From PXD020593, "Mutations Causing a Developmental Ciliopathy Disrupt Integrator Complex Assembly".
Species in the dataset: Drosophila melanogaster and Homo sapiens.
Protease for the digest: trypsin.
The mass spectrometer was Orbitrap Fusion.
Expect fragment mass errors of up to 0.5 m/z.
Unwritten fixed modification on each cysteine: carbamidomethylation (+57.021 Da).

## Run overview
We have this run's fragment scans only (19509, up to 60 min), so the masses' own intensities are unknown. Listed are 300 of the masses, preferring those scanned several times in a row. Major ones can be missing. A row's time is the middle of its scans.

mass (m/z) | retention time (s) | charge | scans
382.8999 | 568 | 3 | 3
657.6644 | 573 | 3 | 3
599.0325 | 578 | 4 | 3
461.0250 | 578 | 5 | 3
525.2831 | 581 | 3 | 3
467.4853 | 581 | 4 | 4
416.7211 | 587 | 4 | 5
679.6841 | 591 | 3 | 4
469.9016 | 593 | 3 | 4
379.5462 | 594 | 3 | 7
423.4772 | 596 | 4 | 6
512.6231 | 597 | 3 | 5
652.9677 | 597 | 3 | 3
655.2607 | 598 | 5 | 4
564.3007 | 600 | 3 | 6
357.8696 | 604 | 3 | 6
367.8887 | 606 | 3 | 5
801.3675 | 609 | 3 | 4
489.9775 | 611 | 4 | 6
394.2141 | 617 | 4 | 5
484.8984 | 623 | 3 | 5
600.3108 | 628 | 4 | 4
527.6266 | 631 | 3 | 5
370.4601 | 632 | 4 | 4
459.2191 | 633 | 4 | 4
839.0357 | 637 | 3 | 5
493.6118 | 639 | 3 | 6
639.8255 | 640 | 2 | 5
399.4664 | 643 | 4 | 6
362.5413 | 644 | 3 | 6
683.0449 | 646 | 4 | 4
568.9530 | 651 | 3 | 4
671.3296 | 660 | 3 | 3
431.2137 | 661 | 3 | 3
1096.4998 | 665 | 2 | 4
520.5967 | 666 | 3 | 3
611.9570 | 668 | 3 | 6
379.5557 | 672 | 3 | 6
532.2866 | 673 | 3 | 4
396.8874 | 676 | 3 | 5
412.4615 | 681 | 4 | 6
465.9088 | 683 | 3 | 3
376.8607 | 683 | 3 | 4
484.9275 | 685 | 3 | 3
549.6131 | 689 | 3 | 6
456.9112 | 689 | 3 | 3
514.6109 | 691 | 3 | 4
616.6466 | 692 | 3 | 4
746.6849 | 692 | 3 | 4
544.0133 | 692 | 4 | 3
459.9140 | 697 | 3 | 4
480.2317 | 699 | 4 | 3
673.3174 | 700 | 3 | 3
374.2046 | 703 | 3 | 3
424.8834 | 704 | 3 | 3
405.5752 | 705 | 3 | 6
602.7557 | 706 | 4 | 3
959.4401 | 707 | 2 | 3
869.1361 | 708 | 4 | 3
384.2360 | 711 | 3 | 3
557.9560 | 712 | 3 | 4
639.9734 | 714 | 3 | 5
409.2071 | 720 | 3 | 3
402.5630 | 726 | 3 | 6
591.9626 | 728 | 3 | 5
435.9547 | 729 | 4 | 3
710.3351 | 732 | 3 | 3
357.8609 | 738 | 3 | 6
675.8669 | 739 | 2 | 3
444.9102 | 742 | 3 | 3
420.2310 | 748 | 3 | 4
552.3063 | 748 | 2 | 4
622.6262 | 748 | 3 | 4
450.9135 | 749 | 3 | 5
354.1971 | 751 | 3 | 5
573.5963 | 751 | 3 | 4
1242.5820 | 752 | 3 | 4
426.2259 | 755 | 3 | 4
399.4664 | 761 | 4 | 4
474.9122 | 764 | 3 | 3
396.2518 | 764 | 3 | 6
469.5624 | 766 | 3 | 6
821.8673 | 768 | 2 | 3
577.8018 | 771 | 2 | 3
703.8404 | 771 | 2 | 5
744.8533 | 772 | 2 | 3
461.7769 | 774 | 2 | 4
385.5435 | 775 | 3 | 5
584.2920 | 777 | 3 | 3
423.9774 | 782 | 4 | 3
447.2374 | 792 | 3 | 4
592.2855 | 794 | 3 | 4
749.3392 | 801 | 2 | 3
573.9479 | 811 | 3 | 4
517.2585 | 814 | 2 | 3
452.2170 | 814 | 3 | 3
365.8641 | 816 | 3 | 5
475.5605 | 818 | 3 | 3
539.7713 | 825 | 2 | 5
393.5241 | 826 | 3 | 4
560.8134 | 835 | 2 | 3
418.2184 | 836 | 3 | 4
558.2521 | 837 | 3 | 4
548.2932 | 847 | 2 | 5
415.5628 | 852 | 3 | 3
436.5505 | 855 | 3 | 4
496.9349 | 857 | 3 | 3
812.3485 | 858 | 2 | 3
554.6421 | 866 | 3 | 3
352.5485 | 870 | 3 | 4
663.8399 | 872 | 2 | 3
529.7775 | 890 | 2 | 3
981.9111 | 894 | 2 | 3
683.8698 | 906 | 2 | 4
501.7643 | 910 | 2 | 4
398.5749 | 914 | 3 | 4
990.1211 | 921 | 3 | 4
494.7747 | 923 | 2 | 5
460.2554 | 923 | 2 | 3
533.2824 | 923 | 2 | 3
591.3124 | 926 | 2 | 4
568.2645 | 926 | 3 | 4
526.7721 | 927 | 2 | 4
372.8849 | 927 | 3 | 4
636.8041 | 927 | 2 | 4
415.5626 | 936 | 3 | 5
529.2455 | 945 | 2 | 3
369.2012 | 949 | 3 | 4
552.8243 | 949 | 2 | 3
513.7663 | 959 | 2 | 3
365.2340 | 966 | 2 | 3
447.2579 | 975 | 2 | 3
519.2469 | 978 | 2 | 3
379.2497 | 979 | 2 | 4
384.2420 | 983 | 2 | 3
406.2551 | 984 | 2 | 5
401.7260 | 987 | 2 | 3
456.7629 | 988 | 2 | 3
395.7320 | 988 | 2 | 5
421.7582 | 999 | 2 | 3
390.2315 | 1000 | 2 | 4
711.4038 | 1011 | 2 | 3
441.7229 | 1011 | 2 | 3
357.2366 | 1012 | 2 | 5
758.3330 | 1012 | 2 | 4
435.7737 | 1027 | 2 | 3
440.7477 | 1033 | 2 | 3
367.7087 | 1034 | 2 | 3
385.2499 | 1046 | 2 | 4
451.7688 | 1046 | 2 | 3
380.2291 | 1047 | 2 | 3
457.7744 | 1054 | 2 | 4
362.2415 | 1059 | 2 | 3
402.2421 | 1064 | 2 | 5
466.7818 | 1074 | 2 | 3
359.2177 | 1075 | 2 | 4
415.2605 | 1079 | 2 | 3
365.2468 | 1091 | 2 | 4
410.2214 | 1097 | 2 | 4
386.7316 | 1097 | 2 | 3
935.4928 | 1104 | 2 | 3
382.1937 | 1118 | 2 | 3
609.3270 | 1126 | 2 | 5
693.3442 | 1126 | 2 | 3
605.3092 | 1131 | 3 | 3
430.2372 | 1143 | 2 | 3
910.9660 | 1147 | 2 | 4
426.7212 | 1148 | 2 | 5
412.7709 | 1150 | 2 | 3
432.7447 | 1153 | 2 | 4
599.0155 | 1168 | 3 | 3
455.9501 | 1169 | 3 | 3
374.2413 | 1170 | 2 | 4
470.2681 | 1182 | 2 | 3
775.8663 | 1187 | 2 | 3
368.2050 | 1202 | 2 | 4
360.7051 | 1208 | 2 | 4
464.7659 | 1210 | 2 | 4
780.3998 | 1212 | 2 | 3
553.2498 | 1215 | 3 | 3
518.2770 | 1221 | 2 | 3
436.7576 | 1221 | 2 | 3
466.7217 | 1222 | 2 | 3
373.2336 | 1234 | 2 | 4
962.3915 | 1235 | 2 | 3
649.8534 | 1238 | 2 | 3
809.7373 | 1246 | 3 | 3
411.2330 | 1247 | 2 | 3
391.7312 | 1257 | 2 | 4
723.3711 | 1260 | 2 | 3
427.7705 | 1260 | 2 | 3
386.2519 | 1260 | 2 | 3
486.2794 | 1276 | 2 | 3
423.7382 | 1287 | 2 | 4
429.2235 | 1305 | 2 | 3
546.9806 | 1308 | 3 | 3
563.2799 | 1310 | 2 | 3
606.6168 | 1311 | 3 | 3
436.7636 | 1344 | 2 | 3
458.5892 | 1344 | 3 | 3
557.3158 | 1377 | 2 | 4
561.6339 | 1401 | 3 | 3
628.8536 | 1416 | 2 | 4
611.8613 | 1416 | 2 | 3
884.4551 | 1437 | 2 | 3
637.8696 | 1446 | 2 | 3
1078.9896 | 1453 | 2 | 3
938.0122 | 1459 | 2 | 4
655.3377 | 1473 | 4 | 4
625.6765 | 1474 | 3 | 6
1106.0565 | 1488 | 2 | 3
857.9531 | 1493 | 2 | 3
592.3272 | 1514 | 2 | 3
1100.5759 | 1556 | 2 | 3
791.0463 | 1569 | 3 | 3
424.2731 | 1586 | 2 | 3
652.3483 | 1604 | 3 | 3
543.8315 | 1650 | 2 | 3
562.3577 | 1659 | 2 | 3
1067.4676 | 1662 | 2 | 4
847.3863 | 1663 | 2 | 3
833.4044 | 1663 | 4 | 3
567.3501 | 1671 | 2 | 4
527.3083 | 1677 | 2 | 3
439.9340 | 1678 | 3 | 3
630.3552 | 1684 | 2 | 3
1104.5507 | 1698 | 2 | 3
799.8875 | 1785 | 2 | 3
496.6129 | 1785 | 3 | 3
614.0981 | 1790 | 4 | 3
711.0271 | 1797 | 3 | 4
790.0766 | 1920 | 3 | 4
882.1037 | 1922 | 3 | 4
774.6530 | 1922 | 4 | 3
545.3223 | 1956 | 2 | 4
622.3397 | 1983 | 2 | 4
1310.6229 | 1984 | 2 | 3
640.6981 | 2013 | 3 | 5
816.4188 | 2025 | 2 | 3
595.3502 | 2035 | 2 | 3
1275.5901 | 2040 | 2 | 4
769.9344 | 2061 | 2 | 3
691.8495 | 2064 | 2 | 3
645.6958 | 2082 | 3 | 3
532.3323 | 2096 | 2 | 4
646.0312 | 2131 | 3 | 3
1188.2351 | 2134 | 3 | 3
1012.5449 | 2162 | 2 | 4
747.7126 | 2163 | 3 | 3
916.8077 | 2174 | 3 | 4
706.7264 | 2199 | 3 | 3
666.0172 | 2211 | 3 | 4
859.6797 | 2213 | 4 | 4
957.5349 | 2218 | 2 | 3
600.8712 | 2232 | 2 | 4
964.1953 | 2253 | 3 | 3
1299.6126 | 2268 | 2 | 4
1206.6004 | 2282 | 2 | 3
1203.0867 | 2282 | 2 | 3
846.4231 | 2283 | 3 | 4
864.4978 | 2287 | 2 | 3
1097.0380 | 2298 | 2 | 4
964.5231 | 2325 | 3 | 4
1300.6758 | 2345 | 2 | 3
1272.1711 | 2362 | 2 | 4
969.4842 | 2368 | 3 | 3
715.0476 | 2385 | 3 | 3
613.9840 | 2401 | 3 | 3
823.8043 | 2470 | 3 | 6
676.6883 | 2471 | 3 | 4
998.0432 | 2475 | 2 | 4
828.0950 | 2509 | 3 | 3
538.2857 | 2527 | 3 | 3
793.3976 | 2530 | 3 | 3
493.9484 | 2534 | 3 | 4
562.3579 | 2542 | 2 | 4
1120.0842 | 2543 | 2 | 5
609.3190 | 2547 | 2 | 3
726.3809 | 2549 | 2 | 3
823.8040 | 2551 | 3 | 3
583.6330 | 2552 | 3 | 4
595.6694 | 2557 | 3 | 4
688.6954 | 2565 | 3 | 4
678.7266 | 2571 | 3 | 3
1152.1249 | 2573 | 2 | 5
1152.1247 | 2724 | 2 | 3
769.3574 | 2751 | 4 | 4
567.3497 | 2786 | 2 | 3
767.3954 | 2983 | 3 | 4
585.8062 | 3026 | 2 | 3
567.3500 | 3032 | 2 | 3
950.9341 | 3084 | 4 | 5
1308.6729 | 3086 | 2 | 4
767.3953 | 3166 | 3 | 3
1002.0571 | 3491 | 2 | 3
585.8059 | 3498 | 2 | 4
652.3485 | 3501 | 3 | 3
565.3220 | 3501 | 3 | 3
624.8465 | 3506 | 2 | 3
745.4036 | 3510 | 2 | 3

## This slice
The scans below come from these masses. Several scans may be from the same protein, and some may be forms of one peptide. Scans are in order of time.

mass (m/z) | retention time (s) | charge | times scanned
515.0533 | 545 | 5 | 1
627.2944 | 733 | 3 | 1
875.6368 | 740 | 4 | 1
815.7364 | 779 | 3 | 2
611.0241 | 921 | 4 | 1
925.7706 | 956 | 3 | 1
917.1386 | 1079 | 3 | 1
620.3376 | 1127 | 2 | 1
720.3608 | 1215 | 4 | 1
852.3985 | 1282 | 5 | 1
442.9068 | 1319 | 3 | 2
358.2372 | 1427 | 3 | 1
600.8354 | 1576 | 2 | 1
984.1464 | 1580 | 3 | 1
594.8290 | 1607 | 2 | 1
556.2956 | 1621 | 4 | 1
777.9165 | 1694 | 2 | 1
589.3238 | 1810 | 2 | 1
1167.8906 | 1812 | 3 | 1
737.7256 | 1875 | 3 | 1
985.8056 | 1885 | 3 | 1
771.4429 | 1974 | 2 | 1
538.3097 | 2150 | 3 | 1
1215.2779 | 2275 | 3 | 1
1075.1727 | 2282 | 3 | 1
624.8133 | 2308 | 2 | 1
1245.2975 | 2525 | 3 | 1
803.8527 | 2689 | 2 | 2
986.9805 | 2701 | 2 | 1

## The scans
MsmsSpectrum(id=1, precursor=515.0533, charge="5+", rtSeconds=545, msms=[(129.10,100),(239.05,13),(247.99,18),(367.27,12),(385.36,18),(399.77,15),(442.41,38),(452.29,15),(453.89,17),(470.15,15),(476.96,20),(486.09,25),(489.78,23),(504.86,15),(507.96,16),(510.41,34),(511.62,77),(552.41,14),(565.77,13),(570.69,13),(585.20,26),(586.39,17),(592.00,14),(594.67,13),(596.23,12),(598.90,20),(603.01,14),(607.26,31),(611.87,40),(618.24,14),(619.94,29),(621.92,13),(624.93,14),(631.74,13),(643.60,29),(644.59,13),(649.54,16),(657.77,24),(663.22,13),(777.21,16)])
Assigned peaks: 247.99: y2 +TK, 486.09: y4 +TH, 585.20: y5 +V, 657.77: y11++, 510.41: y13+++ +SK, 470.15: b4, 129.10: y1-H2O, 385.36: b7++ or y3, 511.62: p-H2O^5
Proposed sequence: KPEDKGNGESSKPKDEMEVTHTK
Confidence: 90%
Protein: MIP13707p (Caf1-105-RA, D0IQL0, Drosophila melanogaster)

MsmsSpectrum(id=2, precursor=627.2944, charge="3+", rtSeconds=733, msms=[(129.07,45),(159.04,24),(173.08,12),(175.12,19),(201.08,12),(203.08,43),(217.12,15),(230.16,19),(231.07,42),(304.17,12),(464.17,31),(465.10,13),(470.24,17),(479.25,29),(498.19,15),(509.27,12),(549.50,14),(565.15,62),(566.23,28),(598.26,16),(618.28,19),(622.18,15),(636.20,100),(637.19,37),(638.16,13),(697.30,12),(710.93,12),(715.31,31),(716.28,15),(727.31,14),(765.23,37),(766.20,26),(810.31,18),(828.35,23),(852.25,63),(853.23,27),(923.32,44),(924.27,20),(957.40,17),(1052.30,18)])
Assigned peaks: 175.12: y1 +R, 304.17: y2 +E, 464.17: y3 +C, 565.15: y4 +T, 636.20: y5 +A, 765.23: y6 +E, 852.25: y7 +S, 923.32: y8 +A, 1052.30: y9 +E, 710.93: y13++, 231.07: b2 +TE, 715.31: b7, 828.35: b8 +I, 957.40: b9 +E, 479.25: b9++, 697.30: b7-H2O, 470.24: b9-H2O++, 203.08: a2, 465.10: y3 isotope, 566.23: y4 isotope, 637.19: y5 isotope, 716.28: b7 isotope, 924.27: y8 isotope
Proposed sequence: TETKPASIEASEATCER
Confidence: 99%
Protein: MIP13707p (Caf1-105-RA, D0IQL0, Drosophila melanogaster)

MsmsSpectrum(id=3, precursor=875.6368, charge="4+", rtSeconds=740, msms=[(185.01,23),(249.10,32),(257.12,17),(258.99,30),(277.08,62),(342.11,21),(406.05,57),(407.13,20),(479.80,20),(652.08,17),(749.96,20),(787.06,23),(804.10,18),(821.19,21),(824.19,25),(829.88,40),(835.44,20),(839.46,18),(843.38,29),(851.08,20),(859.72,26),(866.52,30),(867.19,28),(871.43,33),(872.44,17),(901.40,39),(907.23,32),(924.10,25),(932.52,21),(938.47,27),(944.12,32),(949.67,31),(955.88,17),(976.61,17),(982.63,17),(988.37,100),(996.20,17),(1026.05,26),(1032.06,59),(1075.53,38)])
Assigned peaks: nothing assigned
Proposed sequence: unidentified

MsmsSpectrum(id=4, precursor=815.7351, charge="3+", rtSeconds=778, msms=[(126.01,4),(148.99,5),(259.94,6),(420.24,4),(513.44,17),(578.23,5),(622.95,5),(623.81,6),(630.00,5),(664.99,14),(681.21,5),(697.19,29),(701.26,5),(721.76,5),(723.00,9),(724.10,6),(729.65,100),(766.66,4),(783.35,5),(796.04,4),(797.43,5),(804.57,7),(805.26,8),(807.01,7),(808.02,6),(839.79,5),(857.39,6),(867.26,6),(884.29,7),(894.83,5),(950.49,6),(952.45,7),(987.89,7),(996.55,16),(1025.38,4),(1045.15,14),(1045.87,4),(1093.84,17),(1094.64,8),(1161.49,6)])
Assigned peaks: 857.39: y7, 1025.38: y9 +PA, 513.44: y9++, 805.26: y15++, 996.55: y19++, 1045.15: y20++ +P, 697.19: y20+++, 1093.84: y21++ +P, 259.94: b2 +MQ, 796.04: y15-H2O++, 729.65: y21+++ or y6
Proposed sequence: MQPPPQGTPPSSTNPAQQSPNKR
Confidence: 90%
Protein: FI13065p (CG7472, A8JQY9, Drosophila melanogaster)

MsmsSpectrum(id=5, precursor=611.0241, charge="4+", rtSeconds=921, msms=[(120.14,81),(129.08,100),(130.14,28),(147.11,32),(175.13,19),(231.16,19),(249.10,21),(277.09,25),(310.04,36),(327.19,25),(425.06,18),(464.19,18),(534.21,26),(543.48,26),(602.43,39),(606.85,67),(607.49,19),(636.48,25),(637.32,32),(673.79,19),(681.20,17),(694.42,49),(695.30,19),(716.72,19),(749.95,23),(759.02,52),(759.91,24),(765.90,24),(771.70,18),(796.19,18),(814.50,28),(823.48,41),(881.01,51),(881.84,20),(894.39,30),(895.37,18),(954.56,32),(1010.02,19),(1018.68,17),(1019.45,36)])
Assigned peaks: nothing assigned
Proposed sequence: not identified

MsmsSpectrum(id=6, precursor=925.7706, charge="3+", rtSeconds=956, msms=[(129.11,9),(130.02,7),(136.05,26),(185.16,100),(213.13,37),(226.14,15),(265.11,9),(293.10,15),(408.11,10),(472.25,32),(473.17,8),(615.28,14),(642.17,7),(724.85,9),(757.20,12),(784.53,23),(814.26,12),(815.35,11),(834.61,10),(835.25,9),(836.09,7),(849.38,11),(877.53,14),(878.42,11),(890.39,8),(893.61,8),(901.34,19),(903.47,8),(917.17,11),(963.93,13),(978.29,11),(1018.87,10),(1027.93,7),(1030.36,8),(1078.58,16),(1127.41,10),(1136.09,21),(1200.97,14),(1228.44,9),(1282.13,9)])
Assigned peaks: 472.25: y4, 757.20: y7 +PST, 814.26: y8 +G, 901.34: y9 +S, 1030.36: y10 +E, 1228.44: y12 +PT, 615.28: y12++, 784.53: y15++ +PKN, 834.61: y16++ +T, 963.93: y18++ +EE, 1027.93: y19++ +Q, 1078.58: y20++ +T, 1136.09: y21++ +D, 1282.13: y23++ +YE, 213.13: b2 +LV, 849.38: b7, 978.29: b8 +E, 129.11: y1-H2O, 642.17: y6-H2O, 890.39: y17-H2O++, 1018.87: y19-H2O++, 185.16: a2, 1127.41: y21-NH3++ or y21-H2O++, 1200.97: b22++ or y22++, 136.05: Imm-Y, 473.17: y4 isotope
Proposed sequence: LVYEDTQEETPKNPTESGPSTPNNK
Confidence: 99%
Protein: MIP13707p (Caf1-105-RA, D0IQL0, Drosophila melanogaster)

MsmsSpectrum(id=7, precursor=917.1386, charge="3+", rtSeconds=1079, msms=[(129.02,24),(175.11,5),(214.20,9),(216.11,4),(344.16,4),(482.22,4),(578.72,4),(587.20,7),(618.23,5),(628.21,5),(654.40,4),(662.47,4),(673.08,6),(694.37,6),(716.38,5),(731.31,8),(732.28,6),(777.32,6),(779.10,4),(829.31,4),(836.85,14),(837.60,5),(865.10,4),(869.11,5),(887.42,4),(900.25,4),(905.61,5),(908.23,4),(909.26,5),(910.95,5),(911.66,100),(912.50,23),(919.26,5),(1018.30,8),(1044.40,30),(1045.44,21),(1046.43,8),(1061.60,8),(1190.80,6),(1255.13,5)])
Assigned peaks: 175.11: y1 +R, 731.31: y6, 1044.40: y9 +PTD, 694.37: y12++ +SQK, 1018.30: y18++, 1061.60: y19++ +S, 1190.80: y21++ +EE, 836.85: y22+++ +K, 628.21: b5, 829.31: y7-NH3, 482.22: b4-NH3, 716.38: b13-H2O++, 214.20: a2, 1045.44: y9 isotope
Proposed sequence: QIKEESGSYVQISQKPTDVSLQER
Confidence: 90%
Protein: RNA-binding protein Pasilla (ps, A0A0B4KGY6, Drosophila melanogaster)

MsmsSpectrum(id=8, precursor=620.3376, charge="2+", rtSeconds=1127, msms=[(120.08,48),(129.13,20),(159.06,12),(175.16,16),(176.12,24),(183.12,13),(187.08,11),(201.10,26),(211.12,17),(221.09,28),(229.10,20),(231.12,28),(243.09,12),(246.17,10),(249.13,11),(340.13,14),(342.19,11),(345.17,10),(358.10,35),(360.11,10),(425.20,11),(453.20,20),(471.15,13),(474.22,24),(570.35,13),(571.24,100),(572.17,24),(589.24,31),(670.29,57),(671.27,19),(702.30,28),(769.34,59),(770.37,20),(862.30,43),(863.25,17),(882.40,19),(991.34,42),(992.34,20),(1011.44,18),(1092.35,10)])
Assigned peaks: 175.16: y1 +R, 474.22: y4 +ANN, 571.24: y5 +P, 670.29: y6 +V, 769.34: y7 +V, 882.40: y8 +I, 1011.44: y9 +E, 229.10: b2 +EV, 358.10: b3 +E, 471.15: b4 +I, 570.35: b5 +V, 211.12: b2-H2O, 340.13: b3-H2O, 453.20: b4-H2O, 201.10: a2, 572.17: y5 isotope, 671.27: y6 isotope, 770.37: y7 isotope
Proposed sequence: EVEIVVPANNR
Confidence: 99%
Protein: LD24355p (Dmel\CG3163, Q9W1C8, Drosophila melanogaster)

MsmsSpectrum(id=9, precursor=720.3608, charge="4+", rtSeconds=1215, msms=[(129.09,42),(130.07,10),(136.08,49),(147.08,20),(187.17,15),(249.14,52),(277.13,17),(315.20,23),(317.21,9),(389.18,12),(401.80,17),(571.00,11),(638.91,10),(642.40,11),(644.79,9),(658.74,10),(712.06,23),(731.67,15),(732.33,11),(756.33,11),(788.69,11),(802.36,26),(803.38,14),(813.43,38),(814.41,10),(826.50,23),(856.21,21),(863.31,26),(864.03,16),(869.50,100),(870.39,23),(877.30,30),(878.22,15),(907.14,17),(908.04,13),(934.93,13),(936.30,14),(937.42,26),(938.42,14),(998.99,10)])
Assigned peaks: 147.08: y1 +K, 315.20: y3 +PA, 802.36: y8, 401.80: y8++, 571.00: y11++ +PLK, 856.21: b8, 731.67: b13++, 813.43: b14++ +Y, 869.50: b15++ +I, 129.09: y1-H2O, 136.08: Imm-Y, 803.38: y8 isotope
Proposed sequence: SCTHEVAAHPDQEYIPLKPFSGVPAK
Confidence: 90%
Protein: RNA helicase (Mtr4, Q9Y134, Drosophila melanogaster)

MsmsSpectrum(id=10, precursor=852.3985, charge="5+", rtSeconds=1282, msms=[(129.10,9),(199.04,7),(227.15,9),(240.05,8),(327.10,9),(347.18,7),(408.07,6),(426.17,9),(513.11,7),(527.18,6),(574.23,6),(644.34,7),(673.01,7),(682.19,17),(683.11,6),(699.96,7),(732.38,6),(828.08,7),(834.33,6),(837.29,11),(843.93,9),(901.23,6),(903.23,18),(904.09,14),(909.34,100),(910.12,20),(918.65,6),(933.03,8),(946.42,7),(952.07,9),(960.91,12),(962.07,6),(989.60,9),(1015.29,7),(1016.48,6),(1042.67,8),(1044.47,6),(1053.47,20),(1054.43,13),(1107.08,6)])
Assigned peaks: 347.18: y3 +SIK, 1053.47: y10, 960.91: y18++, 1042.67: y19++ +Y, 1107.08: y20++ +E, 909.34: y25+++, 933.03: y26+++ +A, 952.07: y27+++ +G, 989.60: y28+++ +L, 946.42: b8, 129.10: y1-H2O, 903.23: y25-H2O+++, 240.05: b2-H2O, 327.10: b3-H2O, 426.17: b4-H2O, 1054.43: y10 isotope
Proposed sequence: EQSVCLDNSMQLGAPENGDEYSDAESLHKPPKPTADSIK
Confidence: 90%
Protein: LD24355p (Dmel\CG3163, Q9W1C8, Drosophila melanogaster)

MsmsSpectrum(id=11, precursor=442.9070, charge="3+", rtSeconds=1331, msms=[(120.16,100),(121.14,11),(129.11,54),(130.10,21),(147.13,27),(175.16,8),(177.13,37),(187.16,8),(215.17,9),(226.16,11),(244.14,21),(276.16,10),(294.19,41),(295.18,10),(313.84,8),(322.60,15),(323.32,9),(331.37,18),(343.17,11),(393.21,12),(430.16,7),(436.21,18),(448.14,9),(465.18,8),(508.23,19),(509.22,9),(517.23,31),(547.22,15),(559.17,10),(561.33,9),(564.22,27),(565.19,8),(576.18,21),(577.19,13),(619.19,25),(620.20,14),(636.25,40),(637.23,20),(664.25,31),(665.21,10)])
Assigned peaks: nothing assigned
Proposed sequence: unassigned

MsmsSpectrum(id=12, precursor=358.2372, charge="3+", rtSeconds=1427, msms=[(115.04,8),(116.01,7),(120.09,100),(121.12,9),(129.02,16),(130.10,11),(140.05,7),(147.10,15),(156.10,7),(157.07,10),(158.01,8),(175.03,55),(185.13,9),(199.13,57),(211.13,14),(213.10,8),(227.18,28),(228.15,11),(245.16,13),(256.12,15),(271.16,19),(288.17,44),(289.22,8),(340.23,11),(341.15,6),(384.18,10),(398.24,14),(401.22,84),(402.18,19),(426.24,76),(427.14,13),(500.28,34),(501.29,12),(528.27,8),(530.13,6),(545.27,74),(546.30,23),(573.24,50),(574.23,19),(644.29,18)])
Assigned peaks: 175.03: y1 +R, 288.17: y2 +L, 401.22: y3 +L, 500.28: y4 +V, 256.12: b2 +RV, 185.13: b3++ +L, 426.24: b4 +G, 573.24: b5 +F, 157.07: y1-H2O, 271.16: y2-NH3, 129.02: a1 or b2++, 384.18: y3-NH3 or b7-H2O++, 120.09: Imm-F, 402.18: y3 isotope, 427.14: b4 isotope, 501.29: y4 isotope, 574.23: b5 isotope
Proposed sequence: RVLGFVLLR
Confidence: 99%
Protein: Small nuclear ribonucleoprotein-associated protein B (SmB, Q05856, Drosophila melanogaster)

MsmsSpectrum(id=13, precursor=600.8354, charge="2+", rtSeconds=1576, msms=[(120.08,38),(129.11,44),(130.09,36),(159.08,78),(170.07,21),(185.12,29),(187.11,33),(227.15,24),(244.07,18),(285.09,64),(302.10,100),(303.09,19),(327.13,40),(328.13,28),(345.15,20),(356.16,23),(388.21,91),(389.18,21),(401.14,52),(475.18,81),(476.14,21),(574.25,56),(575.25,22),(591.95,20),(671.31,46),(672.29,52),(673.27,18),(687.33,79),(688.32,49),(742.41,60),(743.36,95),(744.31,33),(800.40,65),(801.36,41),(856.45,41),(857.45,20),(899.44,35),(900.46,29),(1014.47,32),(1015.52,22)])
Assigned peaks: 388.21: y4, 475.18: y5 +S, 574.25: y6 +V, 687.33: y7 +L, 800.40: y8 +I, 899.44: y9 +V, 1014.47: y10 +D, 302.10: b2 +WD, 401.14: b3 +V, 129.11: y1-H2O, 591.95: p-H2O++, 389.18: y4 isotope, 476.14: y5 isotope, 575.25: y6 isotope, 801.36: y8 isotope, 1015.52: y10 isotope
Proposed sequence: WDVILVSPSGK
Confidence: 99%
Protein: Protein MBD-R2 (MBD-R2, Q9VGA4, Drosophila melanogaster)

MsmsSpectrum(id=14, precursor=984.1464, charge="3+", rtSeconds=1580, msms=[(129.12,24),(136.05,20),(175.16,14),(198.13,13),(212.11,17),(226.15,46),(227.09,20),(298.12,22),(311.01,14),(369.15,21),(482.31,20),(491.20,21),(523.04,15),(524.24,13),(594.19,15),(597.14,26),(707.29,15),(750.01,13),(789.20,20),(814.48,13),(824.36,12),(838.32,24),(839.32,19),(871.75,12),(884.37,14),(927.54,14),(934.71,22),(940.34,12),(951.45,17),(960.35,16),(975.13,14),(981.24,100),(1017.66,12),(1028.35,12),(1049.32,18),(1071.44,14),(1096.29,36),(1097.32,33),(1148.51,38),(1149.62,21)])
Assigned peaks: 884.37: y6, 981.24: y7 +P, 491.20: y7++, 1096.29: y8 +D, 789.20: y13++, 951.45: y16++ +VPQ, 960.35: y25+++, 838.32: b8, 1049.32: b10 +PN, 1148.51: b11 +V, 707.29: b7-H2O, 136.05: Imm-Y, 1149.62: b11 isotope
Proposed sequence: AKLEAPDLPNVPQPEAAIDPEECQYR
Confidence: 90%
Protein: Protein MBD-R2 (MBD-R2, Q9VGA4, Drosophila melanogaster)

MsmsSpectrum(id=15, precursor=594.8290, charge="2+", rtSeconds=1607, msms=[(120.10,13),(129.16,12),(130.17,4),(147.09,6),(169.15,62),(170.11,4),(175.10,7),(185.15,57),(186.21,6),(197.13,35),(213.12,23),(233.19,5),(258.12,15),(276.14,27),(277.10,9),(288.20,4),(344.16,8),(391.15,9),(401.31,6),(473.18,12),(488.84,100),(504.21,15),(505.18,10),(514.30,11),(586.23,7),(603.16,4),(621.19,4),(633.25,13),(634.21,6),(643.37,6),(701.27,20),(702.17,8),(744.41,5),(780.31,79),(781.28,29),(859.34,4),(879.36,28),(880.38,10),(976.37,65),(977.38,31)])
Assigned peaks: 147.09: y1 +K, 276.14: y2 +E, 391.15: y3 +D, 504.21: y4 +L, 633.25: y5 +E, 780.31: y6 +F, 879.36: y7 +V, 976.37: y8 +P, 488.84: y8++, 213.12: b2 +VL, 258.12: y2-H2O, 185.15: a2, 120.10: Imm-F, 634.21: y5 isotope, 781.28: y6 isotope, 880.38: y7 isotope, 977.38: y8 isotope
Proposed sequence: VLPVFELDEK
Confidence: 99%
Protein: Protein MBD-R2 (MBD-R2, Q9VGA4, Drosophila melanogaster)

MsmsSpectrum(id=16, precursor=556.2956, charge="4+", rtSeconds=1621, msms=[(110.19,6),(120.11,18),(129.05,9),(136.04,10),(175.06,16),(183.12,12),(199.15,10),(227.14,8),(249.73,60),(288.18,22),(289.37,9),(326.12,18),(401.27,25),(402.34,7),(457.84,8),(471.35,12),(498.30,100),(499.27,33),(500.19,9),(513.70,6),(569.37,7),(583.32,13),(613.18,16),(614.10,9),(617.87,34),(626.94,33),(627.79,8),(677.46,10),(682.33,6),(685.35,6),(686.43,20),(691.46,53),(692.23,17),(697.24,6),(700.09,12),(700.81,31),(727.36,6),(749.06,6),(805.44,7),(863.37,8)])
Assigned peaks: 175.06: y1 +R, 288.18: y2 +I, 401.27: y3 +I, 498.30: y4 +P, 249.73: y4++, 227.14: b2 +LL, 583.32: b10++, 626.94: b11++ +S, 700.81: b12++ +F, 749.06: b13++ +P, 863.37: b15++ +LD, 617.87: b11-H2O++, 691.46: b12-H2O++, 199.15: a2, 110.19: Imm-H, 120.11: Imm-F, 136.04: Imm-Y, 402.34: y3 isotope, 499.27: y4 isotope
Proposed sequence: LLEHN(+0.98)GVTYHSFPLDPIIR
Confidence: 85%
Protein: Protein MBD-R2 (MBD-R2, Q9VGA4, Drosophila melanogaster)

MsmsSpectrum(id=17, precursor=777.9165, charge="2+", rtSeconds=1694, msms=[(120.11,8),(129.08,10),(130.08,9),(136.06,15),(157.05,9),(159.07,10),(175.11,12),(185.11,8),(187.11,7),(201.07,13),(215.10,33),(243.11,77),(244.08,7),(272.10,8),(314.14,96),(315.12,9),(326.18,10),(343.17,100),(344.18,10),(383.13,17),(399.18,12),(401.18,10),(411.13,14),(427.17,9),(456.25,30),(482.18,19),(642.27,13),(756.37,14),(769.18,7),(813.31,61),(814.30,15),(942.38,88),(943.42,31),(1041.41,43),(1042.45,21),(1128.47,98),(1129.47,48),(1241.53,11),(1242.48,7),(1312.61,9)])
Assigned peaks: 175.11: y1 +R, 343.17: y3 +PA, 456.25: y4 +L, 642.27: y5 +W, 756.37: y6 +N, 813.31: y7 +G, 942.38: y8 +E, 1041.41: y9 +V, 1128.47: y10 +S, 1241.53: y11 +L, 1312.61: y12 +A, 243.11: b2 +LE, 314.14: b3 +A, 427.17: b4 +L, 157.05: y1-H2O, 326.18: y3-NH3, 215.10: a2, 399.18: a4, 159.07: Imm-W, 814.30: y7 isotope, 943.42: y8 isotope, 1042.45: y9 isotope, 1129.47: y10 isotope, 1242.48: y11 isotope
Proposed sequence: LEALSVEGNWLPAR
Confidence: 99%
Protein: Protein MBD-R2 (MBD-R2, Q9VGA4, Drosophila melanogaster)

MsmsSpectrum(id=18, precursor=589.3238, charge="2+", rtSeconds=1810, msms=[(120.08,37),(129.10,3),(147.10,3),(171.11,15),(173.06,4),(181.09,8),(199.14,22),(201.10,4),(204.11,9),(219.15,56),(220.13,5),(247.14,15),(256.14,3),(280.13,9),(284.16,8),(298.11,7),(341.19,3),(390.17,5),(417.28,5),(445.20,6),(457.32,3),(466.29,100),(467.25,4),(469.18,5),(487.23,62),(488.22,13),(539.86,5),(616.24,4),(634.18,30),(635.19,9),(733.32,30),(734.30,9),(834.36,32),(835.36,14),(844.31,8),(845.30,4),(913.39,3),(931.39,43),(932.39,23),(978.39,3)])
Assigned peaks: 147.10: y1 +K, 204.11: y2 +G, 390.17: y3 +W, 487.23: y4 +P, 634.18: y5 +F, 733.32: y6 +V, 834.36: y7 +T, 931.39: y8 +P, 466.29: y8++, 539.86: y9++ +F, 247.14: b2 +VF, 445.20: b4 +PT, 129.10: y1-H2O, 469.18: y4-H2O, 616.24: y5-H2O, 913.39: y8-H2O, 457.32: y8-H2O++, 219.15: a2, 417.28: a4, 120.08: Imm-F, 488.22: y4 isotope, 635.19: y5 isotope, 734.30: y6 isotope, 835.36: y7 isotope, 932.39: y8 isotope
Proposed sequence: VFPTVFPWGK
Confidence: 99%
Protein: Protein MBD-R2 (MBD-R2, Q9VGA4, Drosophila melanogaster)

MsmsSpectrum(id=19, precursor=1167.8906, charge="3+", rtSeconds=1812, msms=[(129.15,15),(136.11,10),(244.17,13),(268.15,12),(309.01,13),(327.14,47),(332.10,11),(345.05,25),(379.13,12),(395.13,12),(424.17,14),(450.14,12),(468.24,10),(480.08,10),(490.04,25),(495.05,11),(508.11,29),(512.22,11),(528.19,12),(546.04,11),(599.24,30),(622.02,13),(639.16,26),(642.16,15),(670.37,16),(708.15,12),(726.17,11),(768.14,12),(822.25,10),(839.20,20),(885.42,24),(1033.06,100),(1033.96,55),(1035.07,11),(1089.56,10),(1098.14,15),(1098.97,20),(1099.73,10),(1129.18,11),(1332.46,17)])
Assigned peaks: 244.17: y2 +PK, 885.42: y8, 670.37: y12++, 1033.06: y19++, 1098.97: y20++ +M, 1332.46: y25++, 345.05: b3 +ESQ, 508.11: b4 +Y, 639.16: b5 +M, 768.14: b6 +E, 839.20: b7 +A, 1089.56: y20-H2O++, 327.14: b3-H2O, 490.04: b4-H2O, 822.25: b7-NH3, 622.02: y11++ or b5-NH3, 136.11: Imm-Y
Proposed sequence: ESQYMEAPVASLMPPAELMSPQTQPADETKPK
Confidence: 90%
Protein: Protein MBD-R2 (MBD-R2, Q9VGA4, Drosophila melanogaster)

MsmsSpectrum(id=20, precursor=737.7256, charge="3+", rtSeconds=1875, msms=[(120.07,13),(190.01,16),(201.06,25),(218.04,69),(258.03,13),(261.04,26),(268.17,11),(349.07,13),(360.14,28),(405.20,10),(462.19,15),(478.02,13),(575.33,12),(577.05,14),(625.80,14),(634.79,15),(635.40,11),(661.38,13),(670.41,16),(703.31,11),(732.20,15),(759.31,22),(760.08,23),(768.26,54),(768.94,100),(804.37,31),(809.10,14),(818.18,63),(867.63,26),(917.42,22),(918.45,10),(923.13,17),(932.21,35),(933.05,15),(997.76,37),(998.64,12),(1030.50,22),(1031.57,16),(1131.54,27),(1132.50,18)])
Assigned peaks: 462.19: y4, 575.33: y5 +I, 703.31: y6 +Q, 804.37: y7 +T, 917.42: y8 +I, 1030.50: y9 +L, 1131.54: y10 +T, 634.79: y11++ +H, 670.41: y12++ +A, 768.94: y14++ +PV, 818.18: y15++ +V, 867.63: y16++ +V, 932.21: y17++ +E, 997.76: y18++ +M, 218.04: b2 +GC, 349.07: b3 +M, 478.02: b4 +E, 577.05: b5 +V, 625.80: y11-H2O++, 661.38: y12-H2O++, 759.31: y14-H2O++, 923.13: y17-H2O++, 190.01: a2, 918.45: y8 isotope, 1031.57: y9 isotope, 1132.50: y10 isotope
Proposed sequence: GCMEVVPVAHTLITQISSIR
Confidence: 99%
Protein: RNA helicase (Mtr4, Q9Y134, Drosophila melanogaster)

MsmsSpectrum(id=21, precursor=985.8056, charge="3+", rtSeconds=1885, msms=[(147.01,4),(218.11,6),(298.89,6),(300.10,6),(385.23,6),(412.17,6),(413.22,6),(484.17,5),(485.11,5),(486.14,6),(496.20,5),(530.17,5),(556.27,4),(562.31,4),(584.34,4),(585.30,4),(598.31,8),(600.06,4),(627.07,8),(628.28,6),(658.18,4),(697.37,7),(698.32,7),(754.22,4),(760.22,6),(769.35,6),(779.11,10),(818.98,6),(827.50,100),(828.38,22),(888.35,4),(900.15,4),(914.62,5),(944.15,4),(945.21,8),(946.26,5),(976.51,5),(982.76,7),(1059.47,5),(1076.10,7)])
Assigned peaks: 147.01: y1 +K, 218.11: y2 +A, 530.17: y5 +ALQ, 914.62: y8 +QQQ, 779.11: y14++, 827.50: y15++ +P, 760.22: b6, 888.35: b7 +Q, 769.35: y7-NH3, 486.14: b4-H2O
Proposed sequence: DMEQQQQMGLIPPMEGDLQQQALQAK
Confidence: 90%
Protein: Zinc finger protein piragua (prg, Q9VLK8, Drosophila melanogaster)

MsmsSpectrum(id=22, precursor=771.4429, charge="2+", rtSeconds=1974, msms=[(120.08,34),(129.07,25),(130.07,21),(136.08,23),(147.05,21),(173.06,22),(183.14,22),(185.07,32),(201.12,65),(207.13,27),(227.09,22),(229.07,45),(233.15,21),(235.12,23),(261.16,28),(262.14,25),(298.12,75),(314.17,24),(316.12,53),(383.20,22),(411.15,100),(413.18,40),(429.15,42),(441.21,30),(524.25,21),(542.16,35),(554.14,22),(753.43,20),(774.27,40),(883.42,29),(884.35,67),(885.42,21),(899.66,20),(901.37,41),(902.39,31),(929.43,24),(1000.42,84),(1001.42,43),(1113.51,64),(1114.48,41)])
Assigned peaks: 147.05: y1 +K, 901.37: y8, 1000.42: y9 +V, 1113.51: y10 +L, 229.07: b2 +DI, 316.12: b3 +S, 429.15: b4 +I, 542.16: b5 +L, 129.07: y1-H2O, 883.42: y8-H2O, 298.12: b3-H2O, 411.15: b4-H2O, 524.25: b5-H2O, 201.12: a2, 1001.42: y9 isotope, 1114.48: y10 isotope
Proposed sequence: DISILVQPSDLITK
Confidence: 90%
Protein: FI13065p (CG7472, A8JQY9, Drosophila melanogaster)

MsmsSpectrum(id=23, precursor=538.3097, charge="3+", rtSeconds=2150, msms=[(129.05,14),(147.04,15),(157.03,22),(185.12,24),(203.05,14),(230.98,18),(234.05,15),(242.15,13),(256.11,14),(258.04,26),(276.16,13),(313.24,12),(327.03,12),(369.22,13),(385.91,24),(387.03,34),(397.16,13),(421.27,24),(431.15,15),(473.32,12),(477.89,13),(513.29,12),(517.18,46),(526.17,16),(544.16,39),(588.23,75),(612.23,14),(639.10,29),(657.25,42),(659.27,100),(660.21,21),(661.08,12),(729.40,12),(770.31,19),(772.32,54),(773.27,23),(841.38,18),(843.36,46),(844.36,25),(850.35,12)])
Assigned peaks: 147.04: y1 +K, 276.16: y2 +E, 517.18: y4 +LQ, 588.23: y5 +A, 659.27: y6 +A, 772.32: y7 +L, 387.03: y7++, 843.36: y8 +A, 230.98: b2 +TE, 431.15: b4 +EA, 544.16: b5 +L, 657.25: b6 +L, 770.31: b7 +I, 385.91: b7++, 841.38: b8 +A, 421.27: b8++, 477.89: b9++ +L, 513.29: b10++ +A, 129.05: y1-H2O, 258.04: y2-H2O, 526.17: b5-H2O, 203.05: a2, 660.21: y6 isotope, 773.27: y7 isotope, 844.36: y8 isotope
Proposed sequence: TEEALLIALAALQEK
Confidence: 99%
Protein: 28S rRNA (uridine-N(3))-methyltransferase (ptch, A1Z830, Drosophila melanogaster)

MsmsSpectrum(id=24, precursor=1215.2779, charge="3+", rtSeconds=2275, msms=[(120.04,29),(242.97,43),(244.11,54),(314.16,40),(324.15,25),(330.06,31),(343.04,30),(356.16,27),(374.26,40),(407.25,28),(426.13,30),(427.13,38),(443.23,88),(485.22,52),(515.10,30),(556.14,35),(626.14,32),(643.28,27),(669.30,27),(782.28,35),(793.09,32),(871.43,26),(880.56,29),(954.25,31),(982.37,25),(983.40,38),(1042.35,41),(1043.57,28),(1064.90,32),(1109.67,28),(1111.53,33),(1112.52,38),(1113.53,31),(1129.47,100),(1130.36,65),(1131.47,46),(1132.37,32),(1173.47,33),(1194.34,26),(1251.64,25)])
Assigned peaks: 374.26: y4, 244.11: y5++ +I, 1064.90: y20++, 1129.47: y21++ +Q, 782.28: y22+++ +S, 1251.64: y24++ +GT, 314.16: b3 +IEA, 443.23: b4 +E, 669.30: b6 +IL, 880.56: b17++, 356.16: y4-H2O, 871.43: b17-H2O++, 120.04: Imm-F
Proposed sequence: IEAEILEASEGGTSQLMLADPHVVEN(+0.98)GFAFIGGLK
Confidence: 40%
Protein: Protein MBD-R2 (MBD-R2, Q9VGA4, Drosophila melanogaster), if the peptide is right

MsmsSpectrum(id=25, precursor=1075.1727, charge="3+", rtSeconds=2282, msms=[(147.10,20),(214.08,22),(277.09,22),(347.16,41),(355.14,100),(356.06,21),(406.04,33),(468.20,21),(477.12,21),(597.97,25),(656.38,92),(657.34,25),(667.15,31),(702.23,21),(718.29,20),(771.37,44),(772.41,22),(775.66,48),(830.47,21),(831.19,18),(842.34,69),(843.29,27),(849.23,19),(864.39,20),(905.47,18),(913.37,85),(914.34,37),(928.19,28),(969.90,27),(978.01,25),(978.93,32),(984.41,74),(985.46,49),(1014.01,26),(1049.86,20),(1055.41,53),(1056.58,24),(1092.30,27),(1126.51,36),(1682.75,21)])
Assigned peaks: 147.10: y1 +K, 347.16: y3 +SI, 656.38: y6 +PVI, 771.37: y7 +D, 842.34: y8 +A, 913.37: y9 +A, 984.41: y10 +A, 1055.41: y11 +A, 1126.51: y12 +A, 702.23: b7, 1092.30: b10 +NEF, 775.66: b14++, 849.23: b15++ +F, 1014.01: b18++ +EEA, 1049.86: b19++ +A, 928.19: b9-NH3, 657.34: y6 isotope, 772.41: y7 isotope, 843.29: y8 isotope, 914.34: y9 isotope, 985.46: y10 isotope, 1056.58: y11 isotope
Proposed sequence: MSPNNSANEFCANIFEEAAAAAAADPVISIK
Confidence: 90%
Protein: LD24355p (Dmel\CG3163, Q9W1C8, Drosophila melanogaster)

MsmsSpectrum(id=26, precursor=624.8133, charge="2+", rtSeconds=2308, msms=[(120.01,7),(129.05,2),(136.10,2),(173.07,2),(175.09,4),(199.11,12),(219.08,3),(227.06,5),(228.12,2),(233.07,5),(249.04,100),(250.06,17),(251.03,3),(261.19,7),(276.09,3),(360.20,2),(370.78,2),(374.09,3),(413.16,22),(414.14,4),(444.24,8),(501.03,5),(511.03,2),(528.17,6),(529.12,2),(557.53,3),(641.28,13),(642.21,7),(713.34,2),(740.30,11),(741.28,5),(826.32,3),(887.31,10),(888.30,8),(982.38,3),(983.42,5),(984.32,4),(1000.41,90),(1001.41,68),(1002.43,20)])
Assigned peaks: nothing assigned
Proposed sequence: no peptide assigned

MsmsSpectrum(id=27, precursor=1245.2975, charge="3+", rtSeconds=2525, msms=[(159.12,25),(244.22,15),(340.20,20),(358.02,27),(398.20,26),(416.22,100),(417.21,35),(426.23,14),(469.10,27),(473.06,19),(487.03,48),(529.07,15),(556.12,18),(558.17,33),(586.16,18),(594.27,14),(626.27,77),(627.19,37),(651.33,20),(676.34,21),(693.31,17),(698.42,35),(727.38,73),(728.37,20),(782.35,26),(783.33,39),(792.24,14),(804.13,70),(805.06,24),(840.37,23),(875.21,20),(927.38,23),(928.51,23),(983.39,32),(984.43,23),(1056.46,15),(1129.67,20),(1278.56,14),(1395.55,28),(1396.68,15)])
Assigned peaks: 416.22: y4, 626.27: y6 +PL, 727.38: y7 +T, 840.37: y8 +I, 927.38: y9 +S, 1056.46: y10 +E, 698.42: y13++ +PLE, 586.16: b5, 782.35: b7 +PV, 983.39: b9 +NS, 1278.56: b12 +PVV, 398.20: y4-H2O, 529.07: y5 or y10++, 159.12: Imm-W, 417.21: y4 isotope, 627.19: y6 isotope, 728.37: y7 isotope, 984.43: b9 isotope
Proposed sequence: VLIEMPVNSPVVPMEEAMDAWPLEESITPLPATK
Confidence: 90%
Protein: MIP13707p (Caf1-105-RA, D0IQL0, Drosophila melanogaster)

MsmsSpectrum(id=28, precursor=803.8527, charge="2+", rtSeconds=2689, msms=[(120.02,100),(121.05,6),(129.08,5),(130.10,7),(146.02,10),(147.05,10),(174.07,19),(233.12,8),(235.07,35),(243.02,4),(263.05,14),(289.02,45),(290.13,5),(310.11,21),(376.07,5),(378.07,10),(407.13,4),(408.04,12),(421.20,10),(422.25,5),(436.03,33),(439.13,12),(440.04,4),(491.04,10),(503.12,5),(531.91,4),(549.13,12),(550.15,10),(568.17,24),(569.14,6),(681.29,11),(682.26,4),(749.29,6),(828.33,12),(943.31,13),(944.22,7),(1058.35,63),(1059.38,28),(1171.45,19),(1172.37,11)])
Assigned peaks: 147.05: y1 +K, 310.11: y2 +Y, 439.13: y3 +E, 568.17: y4 +E, 681.29: y5 +I, 828.33: y6 +F, 943.31: y7 +D, 1058.35: y8 +D, 1171.45: y9 +I, 174.07: b1 +(+42.01)-M, 289.02: b2 +D, 436.03: b3 +F, 549.13: b4 +I, 129.08: y1-H2O, 130.10: y1-NH3, 421.20: y3-H2O, 146.02: a1, 408.04: a3, 120.02: Imm-F, 440.04: y3 isotope, 569.14: y4 isotope, 682.26: y5 isotope, 944.22: y7 isotope, 1059.38: y8 isotope, 1172.37: y9 isotope
Proposed sequence: (+42.01)-MDFIDDFIEEYK
Confidence: 99%
Protein: LD24355p (Dmel\CG3163, Q9W1C8, Drosophila melanogaster)

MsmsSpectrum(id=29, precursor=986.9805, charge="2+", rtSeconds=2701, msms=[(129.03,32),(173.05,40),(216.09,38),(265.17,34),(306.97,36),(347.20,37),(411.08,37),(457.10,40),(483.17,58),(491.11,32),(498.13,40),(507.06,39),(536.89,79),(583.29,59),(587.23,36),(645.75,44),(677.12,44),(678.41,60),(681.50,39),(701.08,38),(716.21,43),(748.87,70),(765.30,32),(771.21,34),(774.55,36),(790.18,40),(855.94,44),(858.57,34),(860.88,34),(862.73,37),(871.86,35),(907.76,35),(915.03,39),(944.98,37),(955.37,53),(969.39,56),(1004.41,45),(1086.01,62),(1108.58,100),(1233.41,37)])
Assigned peaks: nothing assigned
Proposed sequence: no peptide assigned

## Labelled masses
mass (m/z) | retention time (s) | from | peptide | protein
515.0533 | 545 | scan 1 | KPEDKGNGESSKPKDEMEVTHTK | Caf1-105-RA
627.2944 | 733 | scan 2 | TETKPASIEASEATCER | Caf1-105-RA
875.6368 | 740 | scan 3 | unknown | -
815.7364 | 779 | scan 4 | MQPPPQGTPPSSTNPAQQSPNKR | FI13065p (A8JQY9)
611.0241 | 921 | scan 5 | unknown | -
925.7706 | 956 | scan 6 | LVYEDTQEETPKNPTESGPSTPNNK | Caf1-105-RA
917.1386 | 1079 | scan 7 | QIKEESGSYVQISQKPTDVSLQER | ps
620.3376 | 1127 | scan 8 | EVEIVVPANNR | LD24355p (Q9W1C8)
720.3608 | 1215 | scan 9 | SCTHEVAAHPDQEYIPLKPFSGVPAK | Mtr4
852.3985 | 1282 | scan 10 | EQSVCLDNSMQLGAPENGDEYSDAESLHKPPKPTADSIK | LD24355p (Q9W1C8)
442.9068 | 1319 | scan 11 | unknown | -
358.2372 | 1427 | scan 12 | RVLGFVLLR | SmB
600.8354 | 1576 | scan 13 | WDVILVSPSGK | MBD-R2
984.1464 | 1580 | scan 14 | AKLEAPDLPNVPQPEAAIDPEECQYR | MBD-R2
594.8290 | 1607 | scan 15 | VLPVFELDEK | MBD-R2
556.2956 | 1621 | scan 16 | LLEHN(+0.98)GVTYHSFPLDPIIR | MBD-R2
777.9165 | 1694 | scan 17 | LEALSVEGNWLPAR | MBD-R2
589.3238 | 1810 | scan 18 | VFPTVFPWGK | MBD-R2
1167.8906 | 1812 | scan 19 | ESQYMEAPVASLMPPAELMSPQTQPADETKPK | MBD-R2
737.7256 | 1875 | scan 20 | GCMEVVPVAHTLITQISSIR | Mtr4
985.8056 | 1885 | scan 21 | DMEQQQQMGLIPPMEGDLQQQALQAK | prg
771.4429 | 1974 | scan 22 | DISILVQPSDLITK | FI13065p (A8JQY9)
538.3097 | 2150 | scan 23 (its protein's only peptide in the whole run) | TEEALLIALAALQEK | ptch (rests on one peptide)
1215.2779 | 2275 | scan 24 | IEAEILEASEGGTSQLMLADPHVVEN(+0.98)GFAFIGGLK (only a guess) | MBD-R2, if the peptide is right
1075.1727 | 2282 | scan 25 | MSPNNSANEFCANIFEEAAAAAAADPVISIK | LD24355p (Q9W1C8)
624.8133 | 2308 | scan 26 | unknown | -
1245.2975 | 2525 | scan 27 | VLIEMPVNSPVVPMEEAMDAWPLEESITPLPATK | Caf1-105-RA
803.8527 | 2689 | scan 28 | (+42.01)-MDFIDDFIEEYK | LD24355p (Q9W1C8)
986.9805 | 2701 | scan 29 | unknown | -

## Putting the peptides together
- Scans 1, 2, 6 and 27: 4 peptides of MIP13707p (Caf1-105-RA, D0IQL0, Drosophila melanogaster). These scans cover residues 513-535, 634-667, 680-696 and 702-726 of its 747 residues.
- Scans 4 and 22: 2 peptides of FI13065p (CG7472, A8JQY9, Drosophila melanogaster). These scans cover residues 757-779 and 964-977 of its 994 residues.
- Scans 8, 10, 25 and 28: 4 peptides of LD24355p (Dmel\CG3163, Q9W1C8, Drosophila melanogaster). These scans cover residues 1-12, 112-181 and 197-207 of its 368 residues.
- Scans 9 and 20: 2 peptides of RNA helicase (Mtr4, Q9Y134, Drosophila melanogaster). These scans cover residues 121-146 and 737-756 of its 1055 residues.
- Scans 13, 14, 15, 16, 17, 18 and 19: 7 peptides of Protein MBD-R2 (MBD-R2, Q9VGA4, Drosophila melanogaster). These scans cover residues 16-34, 79-88, 221-234, 284-293, 473-483, 566-597 and 1064-1089 of its 1169 residues. Scan 24 may belong here too.